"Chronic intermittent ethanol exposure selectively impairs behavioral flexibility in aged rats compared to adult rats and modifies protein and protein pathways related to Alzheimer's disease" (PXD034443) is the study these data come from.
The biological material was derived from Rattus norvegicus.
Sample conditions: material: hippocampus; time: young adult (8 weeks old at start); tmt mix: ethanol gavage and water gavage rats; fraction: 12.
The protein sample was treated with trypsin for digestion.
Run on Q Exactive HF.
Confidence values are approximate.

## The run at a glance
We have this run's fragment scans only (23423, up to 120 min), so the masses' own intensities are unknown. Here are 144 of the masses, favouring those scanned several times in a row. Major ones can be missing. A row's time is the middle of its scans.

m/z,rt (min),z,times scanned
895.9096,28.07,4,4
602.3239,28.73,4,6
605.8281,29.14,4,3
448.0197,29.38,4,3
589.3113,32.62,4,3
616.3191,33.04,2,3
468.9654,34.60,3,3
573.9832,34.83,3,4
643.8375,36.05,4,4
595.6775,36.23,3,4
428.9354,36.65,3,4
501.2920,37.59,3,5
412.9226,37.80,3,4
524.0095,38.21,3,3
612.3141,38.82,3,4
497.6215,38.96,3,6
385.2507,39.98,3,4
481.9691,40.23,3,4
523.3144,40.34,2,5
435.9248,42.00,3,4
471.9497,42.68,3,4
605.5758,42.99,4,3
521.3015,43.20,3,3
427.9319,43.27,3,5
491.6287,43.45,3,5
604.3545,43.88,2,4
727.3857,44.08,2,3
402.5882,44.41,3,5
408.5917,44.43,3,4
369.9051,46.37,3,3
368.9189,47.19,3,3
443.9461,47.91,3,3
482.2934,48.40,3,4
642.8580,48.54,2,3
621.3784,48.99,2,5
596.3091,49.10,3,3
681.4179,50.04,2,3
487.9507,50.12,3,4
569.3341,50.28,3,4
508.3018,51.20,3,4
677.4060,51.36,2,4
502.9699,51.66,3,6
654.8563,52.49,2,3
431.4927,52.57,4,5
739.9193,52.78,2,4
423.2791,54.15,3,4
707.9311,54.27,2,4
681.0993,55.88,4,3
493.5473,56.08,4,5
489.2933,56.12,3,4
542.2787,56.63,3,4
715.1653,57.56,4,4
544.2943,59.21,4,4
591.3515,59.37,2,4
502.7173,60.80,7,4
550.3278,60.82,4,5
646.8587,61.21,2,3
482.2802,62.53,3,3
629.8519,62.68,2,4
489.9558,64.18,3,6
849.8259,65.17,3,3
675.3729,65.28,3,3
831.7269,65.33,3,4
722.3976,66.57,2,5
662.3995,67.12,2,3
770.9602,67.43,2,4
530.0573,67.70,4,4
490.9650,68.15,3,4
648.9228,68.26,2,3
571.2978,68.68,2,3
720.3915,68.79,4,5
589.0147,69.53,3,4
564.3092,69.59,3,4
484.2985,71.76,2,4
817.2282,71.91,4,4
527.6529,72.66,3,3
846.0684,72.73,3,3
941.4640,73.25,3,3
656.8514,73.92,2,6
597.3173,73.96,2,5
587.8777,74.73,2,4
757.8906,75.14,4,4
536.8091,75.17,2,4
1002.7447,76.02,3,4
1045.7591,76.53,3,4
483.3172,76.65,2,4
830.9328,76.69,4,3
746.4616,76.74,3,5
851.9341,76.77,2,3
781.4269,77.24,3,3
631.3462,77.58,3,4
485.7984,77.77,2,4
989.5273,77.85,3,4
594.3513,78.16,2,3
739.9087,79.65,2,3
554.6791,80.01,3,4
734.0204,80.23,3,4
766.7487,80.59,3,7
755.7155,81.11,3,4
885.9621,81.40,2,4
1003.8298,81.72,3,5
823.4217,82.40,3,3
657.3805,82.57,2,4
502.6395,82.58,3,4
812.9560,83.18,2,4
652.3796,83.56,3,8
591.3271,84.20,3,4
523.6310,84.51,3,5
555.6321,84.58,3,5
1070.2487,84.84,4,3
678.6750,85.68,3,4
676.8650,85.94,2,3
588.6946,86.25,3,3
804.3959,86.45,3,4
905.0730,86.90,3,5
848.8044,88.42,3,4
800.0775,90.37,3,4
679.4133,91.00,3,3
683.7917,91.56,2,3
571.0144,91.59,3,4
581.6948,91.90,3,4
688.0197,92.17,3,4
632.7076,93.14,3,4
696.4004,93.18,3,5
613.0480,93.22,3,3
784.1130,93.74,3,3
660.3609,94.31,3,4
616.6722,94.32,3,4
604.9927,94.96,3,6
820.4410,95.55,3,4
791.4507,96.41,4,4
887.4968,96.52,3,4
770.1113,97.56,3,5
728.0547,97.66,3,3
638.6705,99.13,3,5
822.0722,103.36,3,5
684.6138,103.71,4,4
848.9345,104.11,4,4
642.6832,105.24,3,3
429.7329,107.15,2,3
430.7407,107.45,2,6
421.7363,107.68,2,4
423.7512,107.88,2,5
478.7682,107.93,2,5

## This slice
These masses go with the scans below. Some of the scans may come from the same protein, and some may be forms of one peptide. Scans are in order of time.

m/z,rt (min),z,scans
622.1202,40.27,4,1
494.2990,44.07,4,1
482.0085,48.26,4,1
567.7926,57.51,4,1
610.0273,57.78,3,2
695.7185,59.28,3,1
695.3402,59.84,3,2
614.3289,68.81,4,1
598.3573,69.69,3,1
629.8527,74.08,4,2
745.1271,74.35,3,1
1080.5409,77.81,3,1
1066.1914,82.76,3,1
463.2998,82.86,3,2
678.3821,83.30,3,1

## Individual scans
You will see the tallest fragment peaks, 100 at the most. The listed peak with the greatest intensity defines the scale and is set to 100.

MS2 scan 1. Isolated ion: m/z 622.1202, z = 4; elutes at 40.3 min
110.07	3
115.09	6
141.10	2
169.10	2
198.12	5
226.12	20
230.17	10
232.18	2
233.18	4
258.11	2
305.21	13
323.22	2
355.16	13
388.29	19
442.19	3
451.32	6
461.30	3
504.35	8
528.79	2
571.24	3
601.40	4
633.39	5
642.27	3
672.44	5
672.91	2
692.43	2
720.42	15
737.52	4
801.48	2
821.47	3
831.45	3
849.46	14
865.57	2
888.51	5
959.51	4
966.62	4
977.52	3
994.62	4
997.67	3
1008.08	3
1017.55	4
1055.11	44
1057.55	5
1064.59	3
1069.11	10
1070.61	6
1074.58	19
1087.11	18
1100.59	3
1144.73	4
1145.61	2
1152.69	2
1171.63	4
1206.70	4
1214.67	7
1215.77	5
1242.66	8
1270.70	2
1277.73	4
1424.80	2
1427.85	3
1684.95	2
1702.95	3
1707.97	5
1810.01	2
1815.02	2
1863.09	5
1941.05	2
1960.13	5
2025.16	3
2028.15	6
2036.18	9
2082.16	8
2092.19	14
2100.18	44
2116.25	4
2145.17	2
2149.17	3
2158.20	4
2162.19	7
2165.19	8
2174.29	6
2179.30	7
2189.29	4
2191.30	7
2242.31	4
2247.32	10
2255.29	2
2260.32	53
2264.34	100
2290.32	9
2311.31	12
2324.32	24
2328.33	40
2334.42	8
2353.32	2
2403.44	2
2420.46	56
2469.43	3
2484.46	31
Peptide: (tmtpro)-K(tmtpro)QEM(ox)EAFNK(tmtpro)K(tmtpro) - 0.90
Interpreted peaks: y_1 = 451.32 | y_3 = 997.67 | y_4 = 1144.73 | y_5 = 1215.77 | y_6 2+ = 672.91 | b_1 = 737.52 | b_2 = 865.57 | b_3 = 994.62 | b_5 = 1270.70 | y_7-CH4SO = 1427.85 | y_9-CH4SO = 1684.95 | b_5-CH4SO = 1206.70 | b_6-CH4SO = 1277.73 | b_7-CH4SO = 1424.80 | a_3 = 966.62 | tag ion = 305.21

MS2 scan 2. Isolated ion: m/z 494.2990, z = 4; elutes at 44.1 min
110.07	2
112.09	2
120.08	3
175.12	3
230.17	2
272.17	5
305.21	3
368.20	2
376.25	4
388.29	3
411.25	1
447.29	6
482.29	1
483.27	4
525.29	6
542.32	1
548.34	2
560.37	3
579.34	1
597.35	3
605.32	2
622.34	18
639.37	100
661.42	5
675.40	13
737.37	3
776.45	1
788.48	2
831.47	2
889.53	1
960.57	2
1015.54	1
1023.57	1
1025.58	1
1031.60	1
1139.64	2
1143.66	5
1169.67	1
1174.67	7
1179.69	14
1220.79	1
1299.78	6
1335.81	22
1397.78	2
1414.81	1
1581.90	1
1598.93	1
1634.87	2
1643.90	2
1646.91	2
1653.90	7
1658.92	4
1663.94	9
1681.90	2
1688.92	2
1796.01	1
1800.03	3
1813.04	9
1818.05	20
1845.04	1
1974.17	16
Peptide: (tmtpro)-AALDLK(tmtpro)DPNRPR - 0.99
Interpreted peaks: y_1 = 175.12 | y_2 = 272.17 | y_4 = 542.32 | y_5 = 639.37 | y_8 = 1299.78 | y_9 = 1414.81 | y_11 = 1598.93 | b_1 = 376.25 | b_2 = 447.29 | b_3 = 560.37 | b_4 = 675.40 | b_5 = 788.48 | b_6 = 1220.79 | b_7 = 1335.81 | y_3-NH3 = 411.25 | y_4-NH3 = 525.29 | y_5-NH3 = 622.34 | y_6-NH3 = 737.37 | y_7-NH3 = 1169.67 | y_9-NH3 = 1397.78 | y_11-NH3 = 1581.90 | precursor = 1974.17 | int(PNR) = 368.20 | int(K(tmtpro)D) = 548.34 | int(DLK(tmtpro)) = 661.42 | int(DLK(tmtpro)D) = 776.45 | immonium R-NH3 = 112.09 | tag ion = 305.21

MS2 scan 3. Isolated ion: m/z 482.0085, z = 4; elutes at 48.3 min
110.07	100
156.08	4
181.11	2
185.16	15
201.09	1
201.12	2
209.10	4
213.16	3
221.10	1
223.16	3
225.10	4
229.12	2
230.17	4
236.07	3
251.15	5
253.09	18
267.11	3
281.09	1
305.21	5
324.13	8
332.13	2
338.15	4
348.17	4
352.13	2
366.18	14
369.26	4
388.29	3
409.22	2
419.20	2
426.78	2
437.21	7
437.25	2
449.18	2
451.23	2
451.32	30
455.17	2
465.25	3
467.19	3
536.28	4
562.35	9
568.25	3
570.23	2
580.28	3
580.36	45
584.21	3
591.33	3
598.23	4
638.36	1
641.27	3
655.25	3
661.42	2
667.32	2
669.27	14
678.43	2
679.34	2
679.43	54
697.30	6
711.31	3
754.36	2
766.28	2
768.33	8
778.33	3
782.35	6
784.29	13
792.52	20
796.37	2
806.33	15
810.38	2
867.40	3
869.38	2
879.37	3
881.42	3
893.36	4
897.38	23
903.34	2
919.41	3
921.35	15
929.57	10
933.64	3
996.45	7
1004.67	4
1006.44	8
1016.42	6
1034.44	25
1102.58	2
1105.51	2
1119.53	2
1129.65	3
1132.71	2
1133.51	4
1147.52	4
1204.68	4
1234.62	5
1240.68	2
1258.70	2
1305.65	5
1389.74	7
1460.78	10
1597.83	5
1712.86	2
Peptide: VLDHAMEAEHLVEK(tmtpro) - 0.99
Interpreted peaks: y_1 = 451.32 | y_2 = 580.36 | y_3 = 679.43 | y_4 = 792.52 | y_5 = 929.57 | y_7 = 1129.65 | y_8 = 1258.70 | y_9 = 1389.74 | y_10 = 1460.78 | y_11 = 1597.83 | y_12 = 1712.86 | b_2 = 213.16 | b_4 = 465.25 | b_5 = 536.28 | b_6 = 667.32 | b_7 = 796.37 | b_8 = 867.40 | b_9 = 996.45 | b_10 = 1133.51 | y_2-H2O = 562.35 | y_3-H2O = 661.42 | y_8-H2O = 1240.68 | a_2 = 185.16 | a_4 = 437.25 | a_10 = 1105.51 | int(HA-CO) = 181.11 | int(EA) = 201.09 | int(LD-CO) = 201.12 | int(HA) = 209.10 | int(HL-CO) = 223.16 | int(DH-CO) = 225.10 | int(LD) = 229.12 | int(HL) = 251.15 | int(DH) = 253.09 | int(EH) = 267.11 | int(DHA) = 324.13 | int(AME) = 332.13 | int(AEH) = 338.15 | int(LDH) = 366.18 | int(LDHA) = 437.21 | int(AEHL) = 451.23 | int(DHAM) = 455.17 | int(EAEH) = 467.19 | immonium H = 110.07 | tag ion = 305.21

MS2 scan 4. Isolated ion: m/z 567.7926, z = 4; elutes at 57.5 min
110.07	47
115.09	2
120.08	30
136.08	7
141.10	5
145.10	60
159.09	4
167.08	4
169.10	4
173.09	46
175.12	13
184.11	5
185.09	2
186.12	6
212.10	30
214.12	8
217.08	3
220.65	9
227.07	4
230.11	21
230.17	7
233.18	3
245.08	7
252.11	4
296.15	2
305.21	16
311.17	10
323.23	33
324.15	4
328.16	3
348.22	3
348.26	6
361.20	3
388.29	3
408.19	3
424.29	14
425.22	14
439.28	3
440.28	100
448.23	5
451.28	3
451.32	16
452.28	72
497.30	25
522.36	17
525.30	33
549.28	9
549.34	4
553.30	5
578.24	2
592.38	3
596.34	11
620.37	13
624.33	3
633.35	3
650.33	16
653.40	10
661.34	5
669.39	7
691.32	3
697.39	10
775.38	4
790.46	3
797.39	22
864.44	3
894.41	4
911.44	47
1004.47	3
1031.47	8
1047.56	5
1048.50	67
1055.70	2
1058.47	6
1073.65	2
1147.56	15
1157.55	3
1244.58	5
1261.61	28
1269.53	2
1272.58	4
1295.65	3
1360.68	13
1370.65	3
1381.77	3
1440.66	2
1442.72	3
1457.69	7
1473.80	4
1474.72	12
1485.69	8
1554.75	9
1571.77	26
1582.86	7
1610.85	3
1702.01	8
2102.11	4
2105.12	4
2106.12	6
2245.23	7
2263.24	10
Peptide: (tmtpro)-TAGYPNVNVHNFTTSWR - 0.99
Interpreted peaks: y_1 = 175.12 | y_2 = 361.20 | y_3 = 448.23 | y_4 = 549.28 | y_5 = 650.33 | y_6 = 797.39 | y_7 = 911.44 | y_8 = 1048.50 | y_9 = 1147.56 | y_10 = 1261.61 | y_11 = 1360.68 | y_12 = 1474.72 | y_13 = 1571.77 | b_4 = 697.39 | y_7-NH3 = 894.41 | y_8-NH3 = 1031.47 | y_10-NH3 = 1244.58 | y_12-NH3 = 1457.69 | y_13-NH3 = 1554.75 | a_4 = 669.39 | int(PNV) = 311.17 | int(NVN) = 328.16 | int(PNVN) = 425.22 | int(PNVNVH) = 661.34 | immonium H = 110.07 | immonium F = 120.08 | immonium Y = 136.08 | immonium W = 159.09 | tag ion = 305.21

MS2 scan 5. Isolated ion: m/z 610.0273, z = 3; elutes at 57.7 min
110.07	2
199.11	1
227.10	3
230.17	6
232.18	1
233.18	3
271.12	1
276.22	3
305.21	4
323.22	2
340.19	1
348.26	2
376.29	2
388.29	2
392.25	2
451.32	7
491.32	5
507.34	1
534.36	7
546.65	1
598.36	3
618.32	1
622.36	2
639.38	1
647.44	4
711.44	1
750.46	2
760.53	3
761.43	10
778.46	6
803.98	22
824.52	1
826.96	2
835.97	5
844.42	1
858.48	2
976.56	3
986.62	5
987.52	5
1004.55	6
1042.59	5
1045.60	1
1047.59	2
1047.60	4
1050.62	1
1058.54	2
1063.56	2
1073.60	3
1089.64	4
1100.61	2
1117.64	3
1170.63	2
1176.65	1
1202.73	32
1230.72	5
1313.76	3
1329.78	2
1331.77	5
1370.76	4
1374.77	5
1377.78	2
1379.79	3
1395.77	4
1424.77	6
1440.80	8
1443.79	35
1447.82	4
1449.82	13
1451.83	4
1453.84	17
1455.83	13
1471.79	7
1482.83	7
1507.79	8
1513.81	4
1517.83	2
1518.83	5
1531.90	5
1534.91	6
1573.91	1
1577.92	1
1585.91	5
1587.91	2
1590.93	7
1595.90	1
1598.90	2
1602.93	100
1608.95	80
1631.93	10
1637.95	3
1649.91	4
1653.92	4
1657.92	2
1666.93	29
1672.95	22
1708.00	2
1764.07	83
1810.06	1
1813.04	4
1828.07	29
Peptide: (tmtpro)-SVMRPELIM(ox)K(tmtpro) - 0.90
Interpreted peaks: y_1 = 451.32 | y_2 = 598.36 | y_3 = 711.44 | y_4 = 824.52 | y_6 = 1050.62 | b_1 = 392.25 | b_2 = 491.32 | b_3 = 622.36 | b_4 = 778.46 | b_6 = 1004.55 | b_7 = 1117.64 | b_8 = 1230.72 | y_2-CH4SO = 534.36 | y_3-CH4SO = 647.44 | y_4-CH4SO = 760.53 | y_6-CH4SO = 986.62 | b_4-NH3 = 761.43 | b_5-NH3 = 858.48 | b_6-NH3 = 987.52 | b_7-NH3 = 1100.61 | b_9-CH4SO = 1313.76 | a_4 = 750.46 | a_6 = 976.56 | a_7 = 1089.64 | a_8 = 1202.73 | precursor = 1828.07 | tag ion = 305.21

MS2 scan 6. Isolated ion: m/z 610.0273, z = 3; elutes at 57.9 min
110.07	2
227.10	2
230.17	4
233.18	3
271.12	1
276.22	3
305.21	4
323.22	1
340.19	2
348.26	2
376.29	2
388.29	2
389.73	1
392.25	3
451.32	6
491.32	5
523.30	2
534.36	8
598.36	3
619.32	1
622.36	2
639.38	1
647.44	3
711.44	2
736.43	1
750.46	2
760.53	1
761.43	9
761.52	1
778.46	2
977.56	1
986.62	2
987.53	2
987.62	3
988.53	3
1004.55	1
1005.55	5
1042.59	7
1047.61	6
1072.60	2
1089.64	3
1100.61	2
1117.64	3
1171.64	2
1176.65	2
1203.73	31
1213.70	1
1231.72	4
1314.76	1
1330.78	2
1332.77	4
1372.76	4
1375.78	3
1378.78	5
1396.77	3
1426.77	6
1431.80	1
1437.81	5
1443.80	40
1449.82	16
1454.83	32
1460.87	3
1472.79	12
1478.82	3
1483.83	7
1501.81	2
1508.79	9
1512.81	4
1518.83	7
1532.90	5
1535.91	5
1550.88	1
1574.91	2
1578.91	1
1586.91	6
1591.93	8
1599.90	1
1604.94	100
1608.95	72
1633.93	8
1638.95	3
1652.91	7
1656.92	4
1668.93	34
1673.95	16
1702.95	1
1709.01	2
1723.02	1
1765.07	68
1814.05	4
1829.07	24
The same precursor as scan 5 and at about the same time. The peaks in common include that scan's b_2, b_3, b_4, b_6, b_7, y_1, y_2 and y_3.
Peptide: (tmtpro)-SVMRPELIM(ox)K(tmtpro) - 0.90
Interpreted peaks: y_1 = 451.32 | y_2 = 598.36 | y_3 = 711.44 | b_1 = 392.25 | b_2 = 491.32 | b_3 = 622.36 | b_4 = 778.46 | b_4 2+ = 389.73 | b_6 = 1004.55 | b_7 = 1117.64 | y_2-CH4SO = 534.36 | y_3-CH4SO = 647.44 | y_4-CH4SO = 760.53 | y_6-CH4SO = 986.62 | b_4-NH3 = 761.43 | b_6-NH3 = 987.53 | b_7-NH3 = 1100.61 | b_8-NH3 = 1213.70 | a_4 = 750.46 | a_7 = 1089.64 | tag ion = 305.21

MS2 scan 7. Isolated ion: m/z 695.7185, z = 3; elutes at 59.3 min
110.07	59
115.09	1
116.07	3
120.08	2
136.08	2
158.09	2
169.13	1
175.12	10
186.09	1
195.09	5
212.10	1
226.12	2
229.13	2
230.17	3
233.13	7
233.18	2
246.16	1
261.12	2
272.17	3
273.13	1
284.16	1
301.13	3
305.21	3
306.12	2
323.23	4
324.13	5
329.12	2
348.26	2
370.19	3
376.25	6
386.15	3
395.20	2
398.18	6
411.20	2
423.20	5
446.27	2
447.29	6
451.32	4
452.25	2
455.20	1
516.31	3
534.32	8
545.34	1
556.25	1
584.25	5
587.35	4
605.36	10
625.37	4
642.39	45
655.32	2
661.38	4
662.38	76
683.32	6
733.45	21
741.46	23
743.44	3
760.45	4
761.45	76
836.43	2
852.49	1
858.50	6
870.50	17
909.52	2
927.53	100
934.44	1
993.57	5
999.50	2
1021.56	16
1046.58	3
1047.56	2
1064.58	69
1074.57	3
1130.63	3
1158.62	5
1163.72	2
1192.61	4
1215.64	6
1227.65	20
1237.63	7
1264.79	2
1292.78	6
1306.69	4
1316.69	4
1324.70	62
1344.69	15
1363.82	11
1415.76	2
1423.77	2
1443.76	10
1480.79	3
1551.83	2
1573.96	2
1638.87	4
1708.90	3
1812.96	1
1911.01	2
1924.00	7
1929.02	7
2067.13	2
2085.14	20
Peptide: (tmtpro)-AASAGVPYHGEVPVSLAR - 0.99
Interpreted peaks: y_1 = 175.12 | y_2 = 246.16 | y_4 = 446.27 | y_5 = 545.34 | y_6 = 642.39 | y_7 = 741.46 | y_8 = 870.50 | y_9 = 927.53 | y_10 = 1064.58 | y_11 = 1227.65 | y_12 = 1324.70 | y_13 = 1423.77 | y_14 = 1480.79 | y_15 = 1551.83 | y_16 = 1638.87 | b_1 = 376.25 | b_2 = 447.29 | b_3 = 534.32 | b_4 = 605.36 | b_5 = 662.38 | b_6 = 761.45 | b_7 = 858.50 | b_8 = 1021.56 | b_9 = 1158.62 | b_10 = 1215.64 | b_11 = 1344.69 | b_12 = 1443.76 | y_1-NH3 = 158.09 | y_2-NH3 = 229.13 | y_6-NH3 = 625.37 | y_8-H2O = 852.49 | y_9-H2O = 909.52 | y_10-H2O = 1046.58 | y_10-NH3 = 1047.56 | y_12-H2O = 1306.69 | b_3-H2O = 516.31 | b_4-H2O = 587.35 | b_6-H2O = 743.44 | b_15-H2O = 1708.90 | a_1 = 348.26 | a_6 = 733.45 | a_8 = 993.57 | a_9 = 1130.63 | a_11 = 1316.69 | a_12 = 1415.76 | precursor = 2085.14 | int(HG) = 195.09 | int(PY-CO) = 233.13 | int(PY) = 261.12 | int(YH-CO) = 273.13 | int(PVS) = 284.16 | int(YH) = 301.13 | int(HGE-H2O) = 306.12 | int(HGE) = 324.13 | int(PYH) = 398.18 | int(HGEV) = 423.20 | int(PYHG) = 455.20 | int(PYHGE) = 584.25 | int(PYHGEV) = 683.32 | immonium H = 110.07 | immonium Y = 136.08 | tag ion = 305.21

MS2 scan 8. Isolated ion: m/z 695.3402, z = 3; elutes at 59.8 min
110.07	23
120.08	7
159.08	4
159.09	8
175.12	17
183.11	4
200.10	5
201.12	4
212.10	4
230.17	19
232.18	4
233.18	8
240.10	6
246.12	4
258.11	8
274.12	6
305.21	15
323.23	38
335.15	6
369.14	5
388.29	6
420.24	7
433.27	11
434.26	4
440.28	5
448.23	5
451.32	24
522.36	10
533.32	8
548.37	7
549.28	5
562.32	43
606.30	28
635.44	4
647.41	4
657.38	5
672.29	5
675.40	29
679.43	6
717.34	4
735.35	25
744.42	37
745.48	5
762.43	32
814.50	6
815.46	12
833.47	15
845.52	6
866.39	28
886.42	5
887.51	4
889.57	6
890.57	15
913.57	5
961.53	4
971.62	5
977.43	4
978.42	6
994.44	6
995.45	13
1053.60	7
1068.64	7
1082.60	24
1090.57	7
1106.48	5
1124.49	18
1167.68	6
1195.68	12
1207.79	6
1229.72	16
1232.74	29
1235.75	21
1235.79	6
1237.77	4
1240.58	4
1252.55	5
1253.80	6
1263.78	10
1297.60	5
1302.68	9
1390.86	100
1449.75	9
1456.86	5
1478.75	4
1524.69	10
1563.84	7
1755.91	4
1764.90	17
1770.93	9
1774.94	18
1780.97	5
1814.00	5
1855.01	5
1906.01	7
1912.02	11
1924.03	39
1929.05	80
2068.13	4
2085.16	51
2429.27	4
Peptide: (tmtpro)-GAELSAQEQMEGTLC(cam)R - 0.99
Interpreted peaks: y_1 = 175.12 | y_2 = 335.15 | y_3 = 448.23 | y_4 = 549.28 | y_5 = 606.30 | y_6 = 735.35 | y_7 = 866.39 | y_8 = 994.44 | b_2 = 433.27 | b_3 = 562.32 | b_4 = 675.40 | b_5 = 762.43 | b_6 = 833.47 | b_7 = 961.53 | b_8 = 1090.57 | y_6-H2O = 717.34 | y_8-NH3 = 977.43 | b_4-H2O = 657.38 | b_5-H2O = 744.42 | b_6-H2O = 815.46 | a_4 = 647.41 | tag ion = 305.21

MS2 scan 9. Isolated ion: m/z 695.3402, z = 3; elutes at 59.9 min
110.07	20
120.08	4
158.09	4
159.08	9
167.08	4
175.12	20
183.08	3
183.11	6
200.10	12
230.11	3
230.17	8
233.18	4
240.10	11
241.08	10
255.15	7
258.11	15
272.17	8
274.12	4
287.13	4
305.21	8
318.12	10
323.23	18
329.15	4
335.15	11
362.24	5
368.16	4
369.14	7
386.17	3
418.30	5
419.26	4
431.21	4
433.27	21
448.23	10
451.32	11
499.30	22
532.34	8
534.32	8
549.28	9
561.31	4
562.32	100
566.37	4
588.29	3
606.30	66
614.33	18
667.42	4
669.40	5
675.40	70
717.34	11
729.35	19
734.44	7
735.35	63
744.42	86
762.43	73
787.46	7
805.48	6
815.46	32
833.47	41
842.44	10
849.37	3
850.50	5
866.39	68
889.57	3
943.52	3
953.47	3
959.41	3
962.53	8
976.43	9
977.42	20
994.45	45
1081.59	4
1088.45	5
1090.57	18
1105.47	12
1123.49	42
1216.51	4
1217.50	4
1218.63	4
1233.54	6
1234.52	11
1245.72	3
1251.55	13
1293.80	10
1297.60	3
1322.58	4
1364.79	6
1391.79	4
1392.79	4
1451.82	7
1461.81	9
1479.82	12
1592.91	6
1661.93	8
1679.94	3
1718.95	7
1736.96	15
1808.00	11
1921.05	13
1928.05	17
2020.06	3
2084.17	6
Same precursor as scan 8 and at about the same time. The peaks in common include that scan's y_1, y_2, y_3, y_4, y_5, y_6, y_7 and y_8.
Peptide: (tmtpro)-GAELSAQEQMEGTLC(cam)R - 0.99
Interpreted peaks: y_1 = 175.12 | y_2 = 335.15 | y_3 = 448.23 | y_4 = 549.28 | y_5 = 606.30 | y_6 = 735.35 | y_7 = 866.39 | y_8 = 994.45 | y_9 = 1123.49 | y_10 = 1251.55 | y_11 = 1322.58 | b_1 = 362.24 | b_2 = 433.27 | b_3 = 562.32 | b_4 = 675.40 | b_5 = 762.43 | b_6 = 833.47 | b_8 = 1090.57 | b_9 = 1218.63 | y_1-NH3 = 158.09 | y_2-NH3 = 318.12 | y_3-NH3 = 431.21 | y_5-H2O = 588.29 | y_6-H2O = 717.34 | y_7-NH3 = 849.37 | y_8-H2O = 976.43 | y_8-NH3 = 977.42 | y_9-H2O = 1105.47 | y_10-H2O = 1233.54 | y_10-NH3 = 1234.52 | b_5-H2O = 744.42 | b_6-H2O = 815.46 | b_7-H2O = 943.52 | a_3 = 534.32 | a_5 = 734.44 | a_6 = 805.48 | int(SA) = 159.08 | int(AQ) = 200.10 | int(QE-CO) = 230.11 | int(QE-H2O) = 240.10 | int(QE) = 258.11 | int(SAQ) = 287.13 | int(AQE) = 329.15 | int(QEQ-H2O) = 368.16 | int(QEQ) = 386.17 | tag ion = 305.21

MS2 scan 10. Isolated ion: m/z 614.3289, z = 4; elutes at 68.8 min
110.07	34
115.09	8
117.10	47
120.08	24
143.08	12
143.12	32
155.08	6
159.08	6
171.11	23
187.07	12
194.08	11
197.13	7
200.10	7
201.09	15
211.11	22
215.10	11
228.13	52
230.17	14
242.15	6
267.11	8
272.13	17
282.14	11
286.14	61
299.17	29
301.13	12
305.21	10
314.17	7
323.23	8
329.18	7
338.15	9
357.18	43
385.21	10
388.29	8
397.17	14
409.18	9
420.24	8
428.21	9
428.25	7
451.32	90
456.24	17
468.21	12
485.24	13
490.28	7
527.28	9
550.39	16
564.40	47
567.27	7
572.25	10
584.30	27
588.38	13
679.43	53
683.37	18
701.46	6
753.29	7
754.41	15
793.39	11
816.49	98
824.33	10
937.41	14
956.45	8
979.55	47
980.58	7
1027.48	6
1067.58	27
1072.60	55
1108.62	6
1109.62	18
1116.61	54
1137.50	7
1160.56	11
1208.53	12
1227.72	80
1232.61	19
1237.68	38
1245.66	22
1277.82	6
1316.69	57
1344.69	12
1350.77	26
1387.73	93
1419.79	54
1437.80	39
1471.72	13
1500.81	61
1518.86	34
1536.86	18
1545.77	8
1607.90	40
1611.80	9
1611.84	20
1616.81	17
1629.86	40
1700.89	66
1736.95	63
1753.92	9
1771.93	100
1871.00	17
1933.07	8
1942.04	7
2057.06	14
Peptide: VQAVDAVAAELAAEHYHDIK(tmtpro) - 0.99
Interpreted peaks: y_1 = 451.32 | y_2 = 564.40 | y_3 = 679.43 | y_4 = 816.49 | y_5 = 979.55 | y_5 2+ = 490.28 | y_6 = 1116.61 | y_7 = 1245.66 | y_8 = 1316.69 | y_9 = 1387.73 | y_10 = 1500.81 | y_11 = 1629.86 | y_12 = 1700.89 | y_13 = 1771.93 | y_14 = 1871.00 | y_15 = 1942.04 | y_16 = 2057.06 | b_2 = 228.13 | b_3 = 299.17 | b_6 = 584.30 | b_7 = 683.37 | b_8 = 754.41 | b_11 = 1067.58 | y_11-H2O = 1611.84 | y_13-H2O = 1753.92 | b_2-NH3 = 211.11 | b_3-NH3 = 282.14 | b_6-NH3 = 567.27 | int(AA-CO) = 115.09 | int(AA) = 143.08 | int(AV-CO) = 143.12 | int(DA-CO) = 159.08 | int(AV) = 171.11 | int(DA) = 187.07 | int(QA) = 200.10 | int(AE) = 201.09 | int(VD) = 215.10 | int(AVA) = 242.15 | int(EH) = 267.11 | int(AVD) = 286.14 | int(HY) = 301.13 | int(AEL) = 314.17 | int(AEH) = 338.15 | int(AVDA) = 357.18 | int(VDAV) = 385.21 | int(AAEH) = 409.18 | immonium H = 110.07 | tag ion = 305.21

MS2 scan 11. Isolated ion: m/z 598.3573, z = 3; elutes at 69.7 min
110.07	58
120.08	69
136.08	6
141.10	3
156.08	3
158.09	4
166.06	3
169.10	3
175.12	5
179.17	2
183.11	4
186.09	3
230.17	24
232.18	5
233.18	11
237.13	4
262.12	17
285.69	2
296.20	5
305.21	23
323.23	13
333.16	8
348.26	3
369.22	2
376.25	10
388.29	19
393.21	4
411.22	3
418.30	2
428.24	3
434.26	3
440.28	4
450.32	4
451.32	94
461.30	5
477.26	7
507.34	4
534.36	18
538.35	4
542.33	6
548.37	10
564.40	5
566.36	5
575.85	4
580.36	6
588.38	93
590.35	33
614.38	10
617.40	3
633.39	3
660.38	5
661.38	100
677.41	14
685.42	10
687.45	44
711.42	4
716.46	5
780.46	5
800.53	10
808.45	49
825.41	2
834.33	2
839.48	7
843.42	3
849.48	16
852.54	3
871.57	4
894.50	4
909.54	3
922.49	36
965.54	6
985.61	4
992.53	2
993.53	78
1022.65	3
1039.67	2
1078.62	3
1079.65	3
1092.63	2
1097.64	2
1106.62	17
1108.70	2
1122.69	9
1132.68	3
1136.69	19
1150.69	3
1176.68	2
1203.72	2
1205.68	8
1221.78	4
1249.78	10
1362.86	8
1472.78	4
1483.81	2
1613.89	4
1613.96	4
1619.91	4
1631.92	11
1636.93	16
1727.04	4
Peptide: (tmtpro)-DGLAFNAIVHK(tmtpro) - 0.99
Interpreted peaks: y_1 = 451.32 | y_2 = 588.38 | y_3 = 687.45 | y_4 = 800.53 | y_5 = 871.57 | y_6 = 985.61 | y_7 = 1132.68 | y_8 = 1203.72 | b_2 = 477.26 | b_3 = 590.35 | b_4 = 661.38 | b_5 = 808.45 | b_6 = 922.49 | b_7 = 993.53 | b_8 = 1106.62 | b_9 = 1205.68 | a_4 = 633.39 | a_5 = 780.46 | a_6 = 894.50 | a_7 = 965.54 | a_8 = 1078.62 | int(NA-CO) = 158.09 | int(NA) = 186.09 | int(VH) = 237.13 | int(FN) = 262.12 | int(AFN) = 333.16 | immonium H = 110.07 | immonium F = 120.08 | tag ion = 305.21

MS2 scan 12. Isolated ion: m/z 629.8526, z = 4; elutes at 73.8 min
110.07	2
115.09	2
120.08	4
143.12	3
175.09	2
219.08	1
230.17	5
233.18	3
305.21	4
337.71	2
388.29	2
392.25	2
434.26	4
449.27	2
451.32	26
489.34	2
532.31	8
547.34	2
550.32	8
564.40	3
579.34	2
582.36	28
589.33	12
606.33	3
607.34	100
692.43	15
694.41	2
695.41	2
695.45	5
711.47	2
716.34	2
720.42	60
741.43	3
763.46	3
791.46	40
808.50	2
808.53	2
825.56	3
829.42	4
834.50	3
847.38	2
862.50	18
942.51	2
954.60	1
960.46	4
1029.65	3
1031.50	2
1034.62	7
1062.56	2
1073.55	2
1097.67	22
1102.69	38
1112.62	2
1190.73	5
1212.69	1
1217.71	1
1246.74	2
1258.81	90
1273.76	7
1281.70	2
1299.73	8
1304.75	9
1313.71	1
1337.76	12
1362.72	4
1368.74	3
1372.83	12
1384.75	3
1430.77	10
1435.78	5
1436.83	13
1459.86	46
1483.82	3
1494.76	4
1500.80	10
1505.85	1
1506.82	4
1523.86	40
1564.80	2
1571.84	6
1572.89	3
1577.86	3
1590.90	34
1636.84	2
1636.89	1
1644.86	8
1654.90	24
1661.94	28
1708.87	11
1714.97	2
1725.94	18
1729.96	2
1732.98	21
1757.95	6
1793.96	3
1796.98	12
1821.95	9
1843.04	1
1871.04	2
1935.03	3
Peptide: (tmtpro)-SGTGIAAMSVM(ox)RPELIMK(tmtpro) - 0.98
Interpreted peaks: y_1 = 451.32 | y_2 = 582.36 | y_3 = 695.45 | y_4 = 808.53 | y_6 = 1034.62 | y_7 = 1190.73 | y_8 = 1337.76 | y_9 = 1436.83 | y_10 = 1523.86 | y_11 = 1654.90 | y_12 = 1725.94 | y_13 = 1796.98 | b_1 = 392.25 | b_2 = 449.27 | b_3 = 550.32 | b_4 = 607.34 | b_5 = 720.42 | b_6 = 791.46 | b_7 = 862.50 | b_14 = 1708.87 | b_15 = 1821.95 | b_16 = 1935.03 | y_8-CH4SO = 1273.76 | y_9-CH4SO = 1372.83 | y_10-CH4SO = 1459.86 | y_10-H2O = 1505.85 | y_10-NH3 = 1506.82 | y_11-CH4SO = 1590.90 | y_11-H2O = 1636.89 | y_12-CH4SO = 1661.94 | y_13-CH4SO = 1732.98 | b_3-H2O = 532.31 | b_4-H2O = 589.33 | b_9-H2O = 1062.56 | b_14-CH4SO = 1644.86 | b_15-CH4SO = 1757.95 | b_16-CH4SO = 1871.04 | a_4 = 579.34 | a_5 = 692.43 | a_6 = 763.46 | a_7 = 834.50 | a_15 = 1793.96 | int(MS) = 219.08 | tag ion = 305.21

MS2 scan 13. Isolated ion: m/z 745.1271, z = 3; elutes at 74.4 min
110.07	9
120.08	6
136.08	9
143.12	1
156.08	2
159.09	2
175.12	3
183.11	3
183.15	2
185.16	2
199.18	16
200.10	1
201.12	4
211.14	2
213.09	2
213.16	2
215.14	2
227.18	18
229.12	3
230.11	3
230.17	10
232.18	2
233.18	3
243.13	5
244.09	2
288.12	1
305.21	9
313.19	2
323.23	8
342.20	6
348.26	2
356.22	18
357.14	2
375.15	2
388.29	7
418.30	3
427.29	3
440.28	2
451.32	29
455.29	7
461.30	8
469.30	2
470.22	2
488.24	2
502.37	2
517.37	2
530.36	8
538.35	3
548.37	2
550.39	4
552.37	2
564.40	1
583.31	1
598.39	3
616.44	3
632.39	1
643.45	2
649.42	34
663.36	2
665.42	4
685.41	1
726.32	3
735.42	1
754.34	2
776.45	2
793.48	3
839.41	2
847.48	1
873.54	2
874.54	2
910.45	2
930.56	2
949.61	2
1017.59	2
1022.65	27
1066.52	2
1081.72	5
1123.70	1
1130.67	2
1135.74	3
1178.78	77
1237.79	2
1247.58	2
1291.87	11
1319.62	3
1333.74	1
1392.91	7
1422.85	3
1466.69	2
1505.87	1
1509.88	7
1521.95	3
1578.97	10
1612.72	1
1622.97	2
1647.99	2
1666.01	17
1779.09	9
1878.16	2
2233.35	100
Peptide: LLEVLSGETLPK(tmtpro)PTK(tmtpro) - 0.99
Interpreted peaks: y_1 = 451.32 | y_2 = 552.37 | y_3 = 649.42 | y_4 = 1081.72 | y_5 = 1178.78 | y_6 = 1291.87 | y_7 = 1392.91 | y_8 = 1521.95 | y_9 = 1578.97 | y_10 = 1666.01 | y_11 = 1779.09 | y_12 = 1878.16 | b_2 = 227.18 | b_3 = 356.22 | b_4 = 455.29 | y_3-NH3 = 632.39 | y_10-H2O = 1647.99 | a_2 = 199.18 | a_4 = 427.29 | precursor = 2233.35 | int(LS-H2O) = 183.11 | int(LP-CO) = 183.15 | int(VL-CO) = 185.16 | int(LS) = 201.12 | int(LP) = 211.14 | int(VL) = 213.16 | int(TL) = 215.14 | int(EV) = 229.12 | int(LE) = 243.13 | int(GET) = 288.12 | int(LEV) = 342.20 | int(SGET) = 375.15 | int(PK(tmtpro)-CO) = 502.37 | int(PK(tmtpro)) = 530.36 | int(LPK(tmtpro)) = 643.45 | tag ion = 305.21

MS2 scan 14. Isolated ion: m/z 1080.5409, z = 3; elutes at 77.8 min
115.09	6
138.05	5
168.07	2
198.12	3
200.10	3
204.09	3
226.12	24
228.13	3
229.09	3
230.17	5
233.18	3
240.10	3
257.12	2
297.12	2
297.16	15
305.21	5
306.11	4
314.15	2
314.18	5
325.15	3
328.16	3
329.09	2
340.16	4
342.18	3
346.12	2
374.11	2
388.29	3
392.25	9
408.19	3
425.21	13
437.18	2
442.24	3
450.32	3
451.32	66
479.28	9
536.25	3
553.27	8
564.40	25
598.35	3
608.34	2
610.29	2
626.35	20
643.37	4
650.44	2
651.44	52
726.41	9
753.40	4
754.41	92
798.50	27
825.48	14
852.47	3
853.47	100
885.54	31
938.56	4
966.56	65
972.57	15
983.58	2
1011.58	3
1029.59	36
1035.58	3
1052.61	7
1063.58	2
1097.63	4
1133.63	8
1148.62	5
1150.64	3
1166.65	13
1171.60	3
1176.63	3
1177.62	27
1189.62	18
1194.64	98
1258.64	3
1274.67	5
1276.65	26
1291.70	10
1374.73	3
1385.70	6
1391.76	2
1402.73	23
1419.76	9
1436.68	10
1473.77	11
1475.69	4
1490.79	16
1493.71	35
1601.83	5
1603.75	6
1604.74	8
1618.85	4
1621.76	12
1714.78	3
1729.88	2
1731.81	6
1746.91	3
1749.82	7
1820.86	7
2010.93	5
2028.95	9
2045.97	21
Peptide: (tmtpro)-SSFQVLNNPQAQQGC(cam)SC(cam)GSSFSIK(tmtpro) - 0.99
Interpreted peaks: y_1 = 451.32 | y_2 = 564.40 | y_3 = 651.44 | y_4 = 798.50 | y_5 = 885.54 | y_6 = 972.57 | y_7 = 1029.59 | y_8 = 1189.62 | y_9 = 1276.65 | y_10 = 1436.68 | y_11 = 1493.71 | y_12 = 1621.76 | y_13 = 1749.82 | y_14 = 1820.86 | y_16 = 2045.97 | b_1 = 392.25 | b_2 = 479.28 | b_3 = 626.35 | b_4 = 754.41 | b_5 = 853.47 | b_6 = 966.56 | b_8 = 1194.64 | b_9 = 1291.70 | b_10 = 1419.76 | b_11 = 1490.79 | b_12 = 1618.85 | b_13 = 1746.91 | y_7-H2O = 1011.58 | y_8-H2O = 1171.60 | y_9-H2O = 1258.64 | y_11-H2O = 1475.69 | y_12-H2O = 1603.75 | y_12-NH3 = 1604.74 | y_13-H2O = 1731.81 | y_16-NH3 = 2028.95 | b_3-H2O = 608.34 | b_8-H2O = 1176.63 | b_8-NH3 = 1177.62 | b_9-NH3 = 1274.67 | b_10-NH3 = 1402.73 | b_11-NH3 = 1473.77 | b_12-NH3 = 1601.83 | b_13-NH3 = 1729.88 | a_3 = 598.35 | a_4 = 726.41 | a_5 = 825.48 | a_6 = 938.56 | a_8 = 1166.65 | a_10 = 1391.76 | int(PQ-CO) = 198.12 | int(QA) = 200.10 | int(PQ) = 226.12 | int(QV) = 228.13 | int(NN) = 229.09 | int(QQ) = 257.12 | int(PQA) = 297.16 | int(QQG) = 314.15 | int(QAQ) = 328.16 | int(NPQ) = 340.16 | int(LNN) = 342.18 | int(QGC(cam)) = 346.12 | int(PQAQ) = 425.21 | int(PQAQQ) = 553.27 | int(PQAQQG) = 610.29 | tag ion = 305.21

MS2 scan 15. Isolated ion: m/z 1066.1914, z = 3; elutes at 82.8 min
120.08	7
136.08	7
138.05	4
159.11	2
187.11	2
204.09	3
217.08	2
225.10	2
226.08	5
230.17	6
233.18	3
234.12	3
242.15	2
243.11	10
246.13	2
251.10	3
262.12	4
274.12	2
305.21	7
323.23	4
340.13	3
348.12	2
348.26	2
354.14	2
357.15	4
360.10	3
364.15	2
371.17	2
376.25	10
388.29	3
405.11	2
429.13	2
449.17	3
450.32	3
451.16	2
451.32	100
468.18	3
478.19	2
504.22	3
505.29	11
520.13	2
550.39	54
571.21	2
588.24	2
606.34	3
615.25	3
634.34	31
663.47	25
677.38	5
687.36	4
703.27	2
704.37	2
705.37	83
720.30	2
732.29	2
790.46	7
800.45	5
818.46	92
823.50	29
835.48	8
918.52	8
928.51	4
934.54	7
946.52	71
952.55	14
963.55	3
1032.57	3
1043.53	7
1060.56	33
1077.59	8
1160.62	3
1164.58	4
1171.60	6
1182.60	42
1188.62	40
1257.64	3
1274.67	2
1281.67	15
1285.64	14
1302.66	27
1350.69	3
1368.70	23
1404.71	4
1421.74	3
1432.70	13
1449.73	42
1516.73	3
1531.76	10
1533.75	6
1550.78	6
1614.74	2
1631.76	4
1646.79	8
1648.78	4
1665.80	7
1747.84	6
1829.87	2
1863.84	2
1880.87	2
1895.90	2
Peptide: (tmtpro)-AEEALQNQNFTDYSVDDEC(cam)LVK(tmtpro) - 0.99
Interpreted peaks: y_1 = 451.32 | y_2 = 550.39 | y_3 = 663.47 | y_4 = 823.50 | y_5 = 952.55 | y_7 = 1182.60 | y_8 = 1281.67 | y_9 = 1368.70 | y_10 = 1531.76 | y_11 = 1646.79 | y_12 = 1747.84 | b_1 = 376.25 | b_2 = 505.29 | b_3 = 634.34 | b_4 = 705.37 | b_5 = 818.46 | b_6 = 946.52 | b_7 = 1060.56 | b_8 = 1188.62 | b_9 = 1302.66 | b_10 = 1449.73 | b_11 = 1550.78 | b_12 = 1665.80 | y_5-H2O = 934.54 | y_7-H2O = 1164.58 | y_9-H2O = 1350.69 | b_4-H2O = 687.36 | b_5-H2O = 800.45 | b_6-H2O = 928.51 | b_7-NH3 = 1043.53 | b_8-NH3 = 1171.60 | b_9-NH3 = 1285.64 | b_10-NH3 = 1432.70 | b_11-NH3 = 1533.75 | b_12-NH3 = 1648.78 | a_1 = 348.26 | a_3 = 606.34 | a_4 = 677.38 | a_5 = 790.46 | a_6 = 918.52 | a_7 = 1032.57 | a_8 = 1160.62 | a_9 = 1274.67 | a_10 = 1421.74 | int(SV-CO) = 159.11 | int(SV) = 187.11 | int(TD) = 217.08 | int(NF-CO) = 234.12 | int(LQ) = 242.15 | int(QN) = 243.11 | int(C(cam)L-CO) = 246.13 | int(YS) = 251.10 | int(NF) = 262.12 | int(C(cam)L) = 274.12 | int(NQN) = 357.15 | int(DDE) = 360.10 | int(FTD) = 364.15 | int(QNQ) = 371.17 | int(DEC(cam)) = 405.11 | int(NFTD) = 478.19 | int(NQNF) = 504.22 | int(DDEC(cam)) = 520.13 | immonium F = 120.08 | immonium Y = 136.08 | tag ion = 305.21

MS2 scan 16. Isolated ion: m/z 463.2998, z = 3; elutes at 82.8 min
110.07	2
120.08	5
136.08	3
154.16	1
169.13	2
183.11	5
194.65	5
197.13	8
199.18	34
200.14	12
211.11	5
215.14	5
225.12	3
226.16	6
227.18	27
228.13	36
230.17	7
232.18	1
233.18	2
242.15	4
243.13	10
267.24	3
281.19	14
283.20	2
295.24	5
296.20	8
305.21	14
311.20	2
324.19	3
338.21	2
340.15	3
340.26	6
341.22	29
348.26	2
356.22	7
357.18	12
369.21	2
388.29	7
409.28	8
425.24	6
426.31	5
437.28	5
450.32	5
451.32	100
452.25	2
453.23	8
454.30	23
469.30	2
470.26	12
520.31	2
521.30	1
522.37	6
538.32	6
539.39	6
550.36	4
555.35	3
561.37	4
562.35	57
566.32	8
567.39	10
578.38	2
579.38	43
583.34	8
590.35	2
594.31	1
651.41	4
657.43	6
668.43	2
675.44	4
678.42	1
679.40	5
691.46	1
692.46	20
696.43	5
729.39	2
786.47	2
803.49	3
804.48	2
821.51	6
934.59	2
Peptide: LLLNLELQK(tmtpro) - 0.99
Interpreted peaks: y_1 = 451.32 | y_1 2+ = 226.16 | y_2 = 579.38 | y_3 = 692.46 | y_4 = 821.51 | y_5 = 934.59 | b_2 = 227.18 | b_3 = 340.26 | b_4 = 454.30 | b_5 = 567.39 | b_6 = 696.43 | y_2-NH3 = 562.35 | y_3-NH3 = 675.44 | y_4-H2O = 803.49 | y_4-NH3 = 804.48 | b_4-NH3 = 437.28 | b_5-NH3 = 550.36 | b_6-H2O = 678.42 | b_6-NH3 = 679.40 | a_2 = 199.18 | a_4 = 426.31 | a_5 = 539.39 | a_6 = 668.43 | int(LN-CO) = 200.14 | int(LE-CO) = 215.14 | int(LE-H2O) = 225.12 | int(LN) = 228.13 | int(LQ) = 242.15 | int(LE) = 243.13 | int(LEL-H2O) = 338.21 | int(LLN) = 341.22 | int(LEL) = 356.22 | int(NLE) = 357.18 | int(LNLE) = 470.26 | tag ion = 305.21

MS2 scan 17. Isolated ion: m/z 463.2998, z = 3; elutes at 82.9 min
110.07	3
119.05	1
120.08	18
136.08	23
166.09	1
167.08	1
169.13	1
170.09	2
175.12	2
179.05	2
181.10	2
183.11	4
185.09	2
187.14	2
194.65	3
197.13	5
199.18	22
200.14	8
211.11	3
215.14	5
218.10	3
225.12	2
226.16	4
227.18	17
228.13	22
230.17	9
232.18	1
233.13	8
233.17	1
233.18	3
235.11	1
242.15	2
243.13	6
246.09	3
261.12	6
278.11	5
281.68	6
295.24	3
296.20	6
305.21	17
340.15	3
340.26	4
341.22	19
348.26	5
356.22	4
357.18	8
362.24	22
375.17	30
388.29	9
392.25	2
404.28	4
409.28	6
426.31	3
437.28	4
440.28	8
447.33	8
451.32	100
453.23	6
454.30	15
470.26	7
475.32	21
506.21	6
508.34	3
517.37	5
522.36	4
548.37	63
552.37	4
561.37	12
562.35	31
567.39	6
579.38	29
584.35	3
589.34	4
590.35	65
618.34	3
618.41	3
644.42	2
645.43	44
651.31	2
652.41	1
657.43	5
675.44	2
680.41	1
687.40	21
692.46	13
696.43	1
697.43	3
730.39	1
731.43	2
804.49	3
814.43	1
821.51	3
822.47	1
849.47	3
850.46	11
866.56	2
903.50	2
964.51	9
Same precursor as scan 16 and at about the same time. The peaks in common include scan 16's b_4, b_5, b_6, y_1, y_1 2+, y_2, y_3 and y_4.
Peptide: LLLNLELQK(tmtpro) - 0.99
Interpreted peaks: y_1 = 451.32 | y_1 2+ = 226.16 | y_2 = 579.38 | y_3 = 692.46 | y_4 = 821.51 | b_2 = 227.18 | b_3 = 340.26 | b_4 = 454.30 | b_5 = 567.39 | b_6 = 696.43 | y_2-H2O = 561.37 | y_2-NH3 = 562.35 | y_2-NH3 2+ = 281.68 | y_3-NH3 = 675.44 | b_4-NH3 = 437.28 | a_2 = 199.18 | a_4 = 426.31 | int(LLN) = 341.22 | int(LEL) = 356.22 | int(NLE) = 357.18 | int(LNLE) = 470.26 | tag ion = 305.21

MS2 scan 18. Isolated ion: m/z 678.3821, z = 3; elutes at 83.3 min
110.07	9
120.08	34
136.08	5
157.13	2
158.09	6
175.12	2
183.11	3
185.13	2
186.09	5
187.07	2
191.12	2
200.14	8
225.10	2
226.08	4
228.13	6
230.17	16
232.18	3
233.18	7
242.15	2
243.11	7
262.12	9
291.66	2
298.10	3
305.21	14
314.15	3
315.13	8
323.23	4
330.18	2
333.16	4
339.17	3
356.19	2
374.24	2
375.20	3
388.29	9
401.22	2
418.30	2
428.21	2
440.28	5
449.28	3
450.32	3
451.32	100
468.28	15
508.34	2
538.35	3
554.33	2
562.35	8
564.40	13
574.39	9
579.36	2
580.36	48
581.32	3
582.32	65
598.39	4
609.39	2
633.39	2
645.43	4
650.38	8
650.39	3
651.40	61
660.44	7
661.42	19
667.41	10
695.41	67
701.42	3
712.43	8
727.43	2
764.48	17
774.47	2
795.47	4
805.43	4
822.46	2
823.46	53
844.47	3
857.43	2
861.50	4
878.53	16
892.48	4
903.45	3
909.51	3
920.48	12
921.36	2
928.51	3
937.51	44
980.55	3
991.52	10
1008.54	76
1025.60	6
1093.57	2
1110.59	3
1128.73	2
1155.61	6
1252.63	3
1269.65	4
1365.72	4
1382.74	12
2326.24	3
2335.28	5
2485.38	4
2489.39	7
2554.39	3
Peptide: (tmtpro)-YNLQNAFNLAEK(tmtpro) - 0.99
Interpreted peaks: y_1 = 451.32 | y_2 = 580.36 | y_3 = 651.40 | y_4 = 764.48 | y_5 = 878.53 | y_6 = 1025.60 | b_1 = 468.28 | b_2 = 582.32 | b_3 = 695.41 | b_4 = 823.46 | b_5 = 937.51 | b_6 = 1008.54 | b_7 = 1155.61 | b_8 = 1269.65 | b_9 = 1382.74 | y_2-H2O = 562.35 | y_3-H2O = 633.39 | y_5-NH3 = 861.50 | b_5-NH3 = 920.48 | b_6-NH3 = 991.52 | b_8-NH3 = 1252.63 | b_9-NH3 = 1365.72 | a_1 = 440.28 | a_2 = 554.33 | a_3 = 667.41 | a_4 = 795.47 | a_5 = 909.51 | a_6 = 980.55 | int(LA-CO) = 157.13 | int(NA-CO) = 158.09 | int(LA) = 185.13 | int(NA) = 186.09 | int(NL-CO) = 200.14 | int(NL) = 228.13 | int(LQ) = 242.15 | int(QN) = 243.11 | int(FN) = 262.12 | int(QNA) = 314.15 | int(NAF) = 333.16 | int(NLQ) = 356.19 | int(FNL) = 375.20 | int(NLAE) = 428.21 | immonium F = 120.08 | immonium Y = 136.08 | tag ion = 305.21

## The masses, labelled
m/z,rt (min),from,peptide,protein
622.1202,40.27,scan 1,(tmtpro)-K(tmtpro)QEM(ox)EAFNK(tmtpro)K(tmtpro),Sptbn2
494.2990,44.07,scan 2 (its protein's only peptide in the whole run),(tmtpro)-AALDLK(tmtpro)DPNRPR,Rilpl1 (rests on one peptide)
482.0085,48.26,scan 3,VLDHAMEAEHLVEK(tmtpro),Sptbn2
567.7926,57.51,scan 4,(tmtpro)-TAGYPNVNVHNFTTSWR,Sptbn2
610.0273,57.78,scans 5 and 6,(tmtpro)-SVMRPELIM(ox)K(tmtpro),Atp6v0c
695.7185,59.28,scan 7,(tmtpro)-AASAGVPYHGEVPVSLAR,Sptbn2
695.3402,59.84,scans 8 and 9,(tmtpro)-GAELSAQEQMEGTLC(cam)R,Sptbn2
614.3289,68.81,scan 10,VQAVDAVAAELAAEHYHDIK(tmtpro),Sptbn2
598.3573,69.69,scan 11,(tmtpro)-DGLAFNAIVHK(tmtpro),Sptbn2
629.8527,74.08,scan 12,(tmtpro)-SGTGIAAMSVM(ox)RPELIMK(tmtpro),Atp6v0c
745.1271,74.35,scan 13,LLEVLSGETLPK(tmtpro)PTK(tmtpro),Sptbn2
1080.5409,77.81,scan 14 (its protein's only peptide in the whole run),(tmtpro)-SSFQVLNNPQAQQGC(cam)SC(cam)GSSFSIK(tmtpro),Isca2 (rests on one peptide)
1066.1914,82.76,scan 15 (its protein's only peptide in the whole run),(tmtpro)-AEEALQNQNFTDYSVDDEC(cam)LVK(tmtpro),Ttc39b (rests on one peptide)
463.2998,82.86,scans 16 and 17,LLLNLELQK(tmtpro),Sptbn2
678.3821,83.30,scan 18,(tmtpro)-YNLQNAFNLAEK(tmtpro),Sptbn2

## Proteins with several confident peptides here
- Scans 1, 3, 4, 7, 8, 9, 10, 11, 13, 16, 17 and 18: 10 peptides of Spectrin beta chain, non-erythrocytic 2 (Sptbn2, Q9QWN8). These scans cover residues 94-108, 190-217, 235-246, 296-309, 481-500, 527-535, 2212-2237 and 2263-2280 of its 2388 residues.
- Scans 5, 6 and 12: 2 peptides of V-type proton ATPase 16 kDa proteolipid subunit c (Atp6v0c, P63081). These scans cover residues 37-54 of its 155 residues.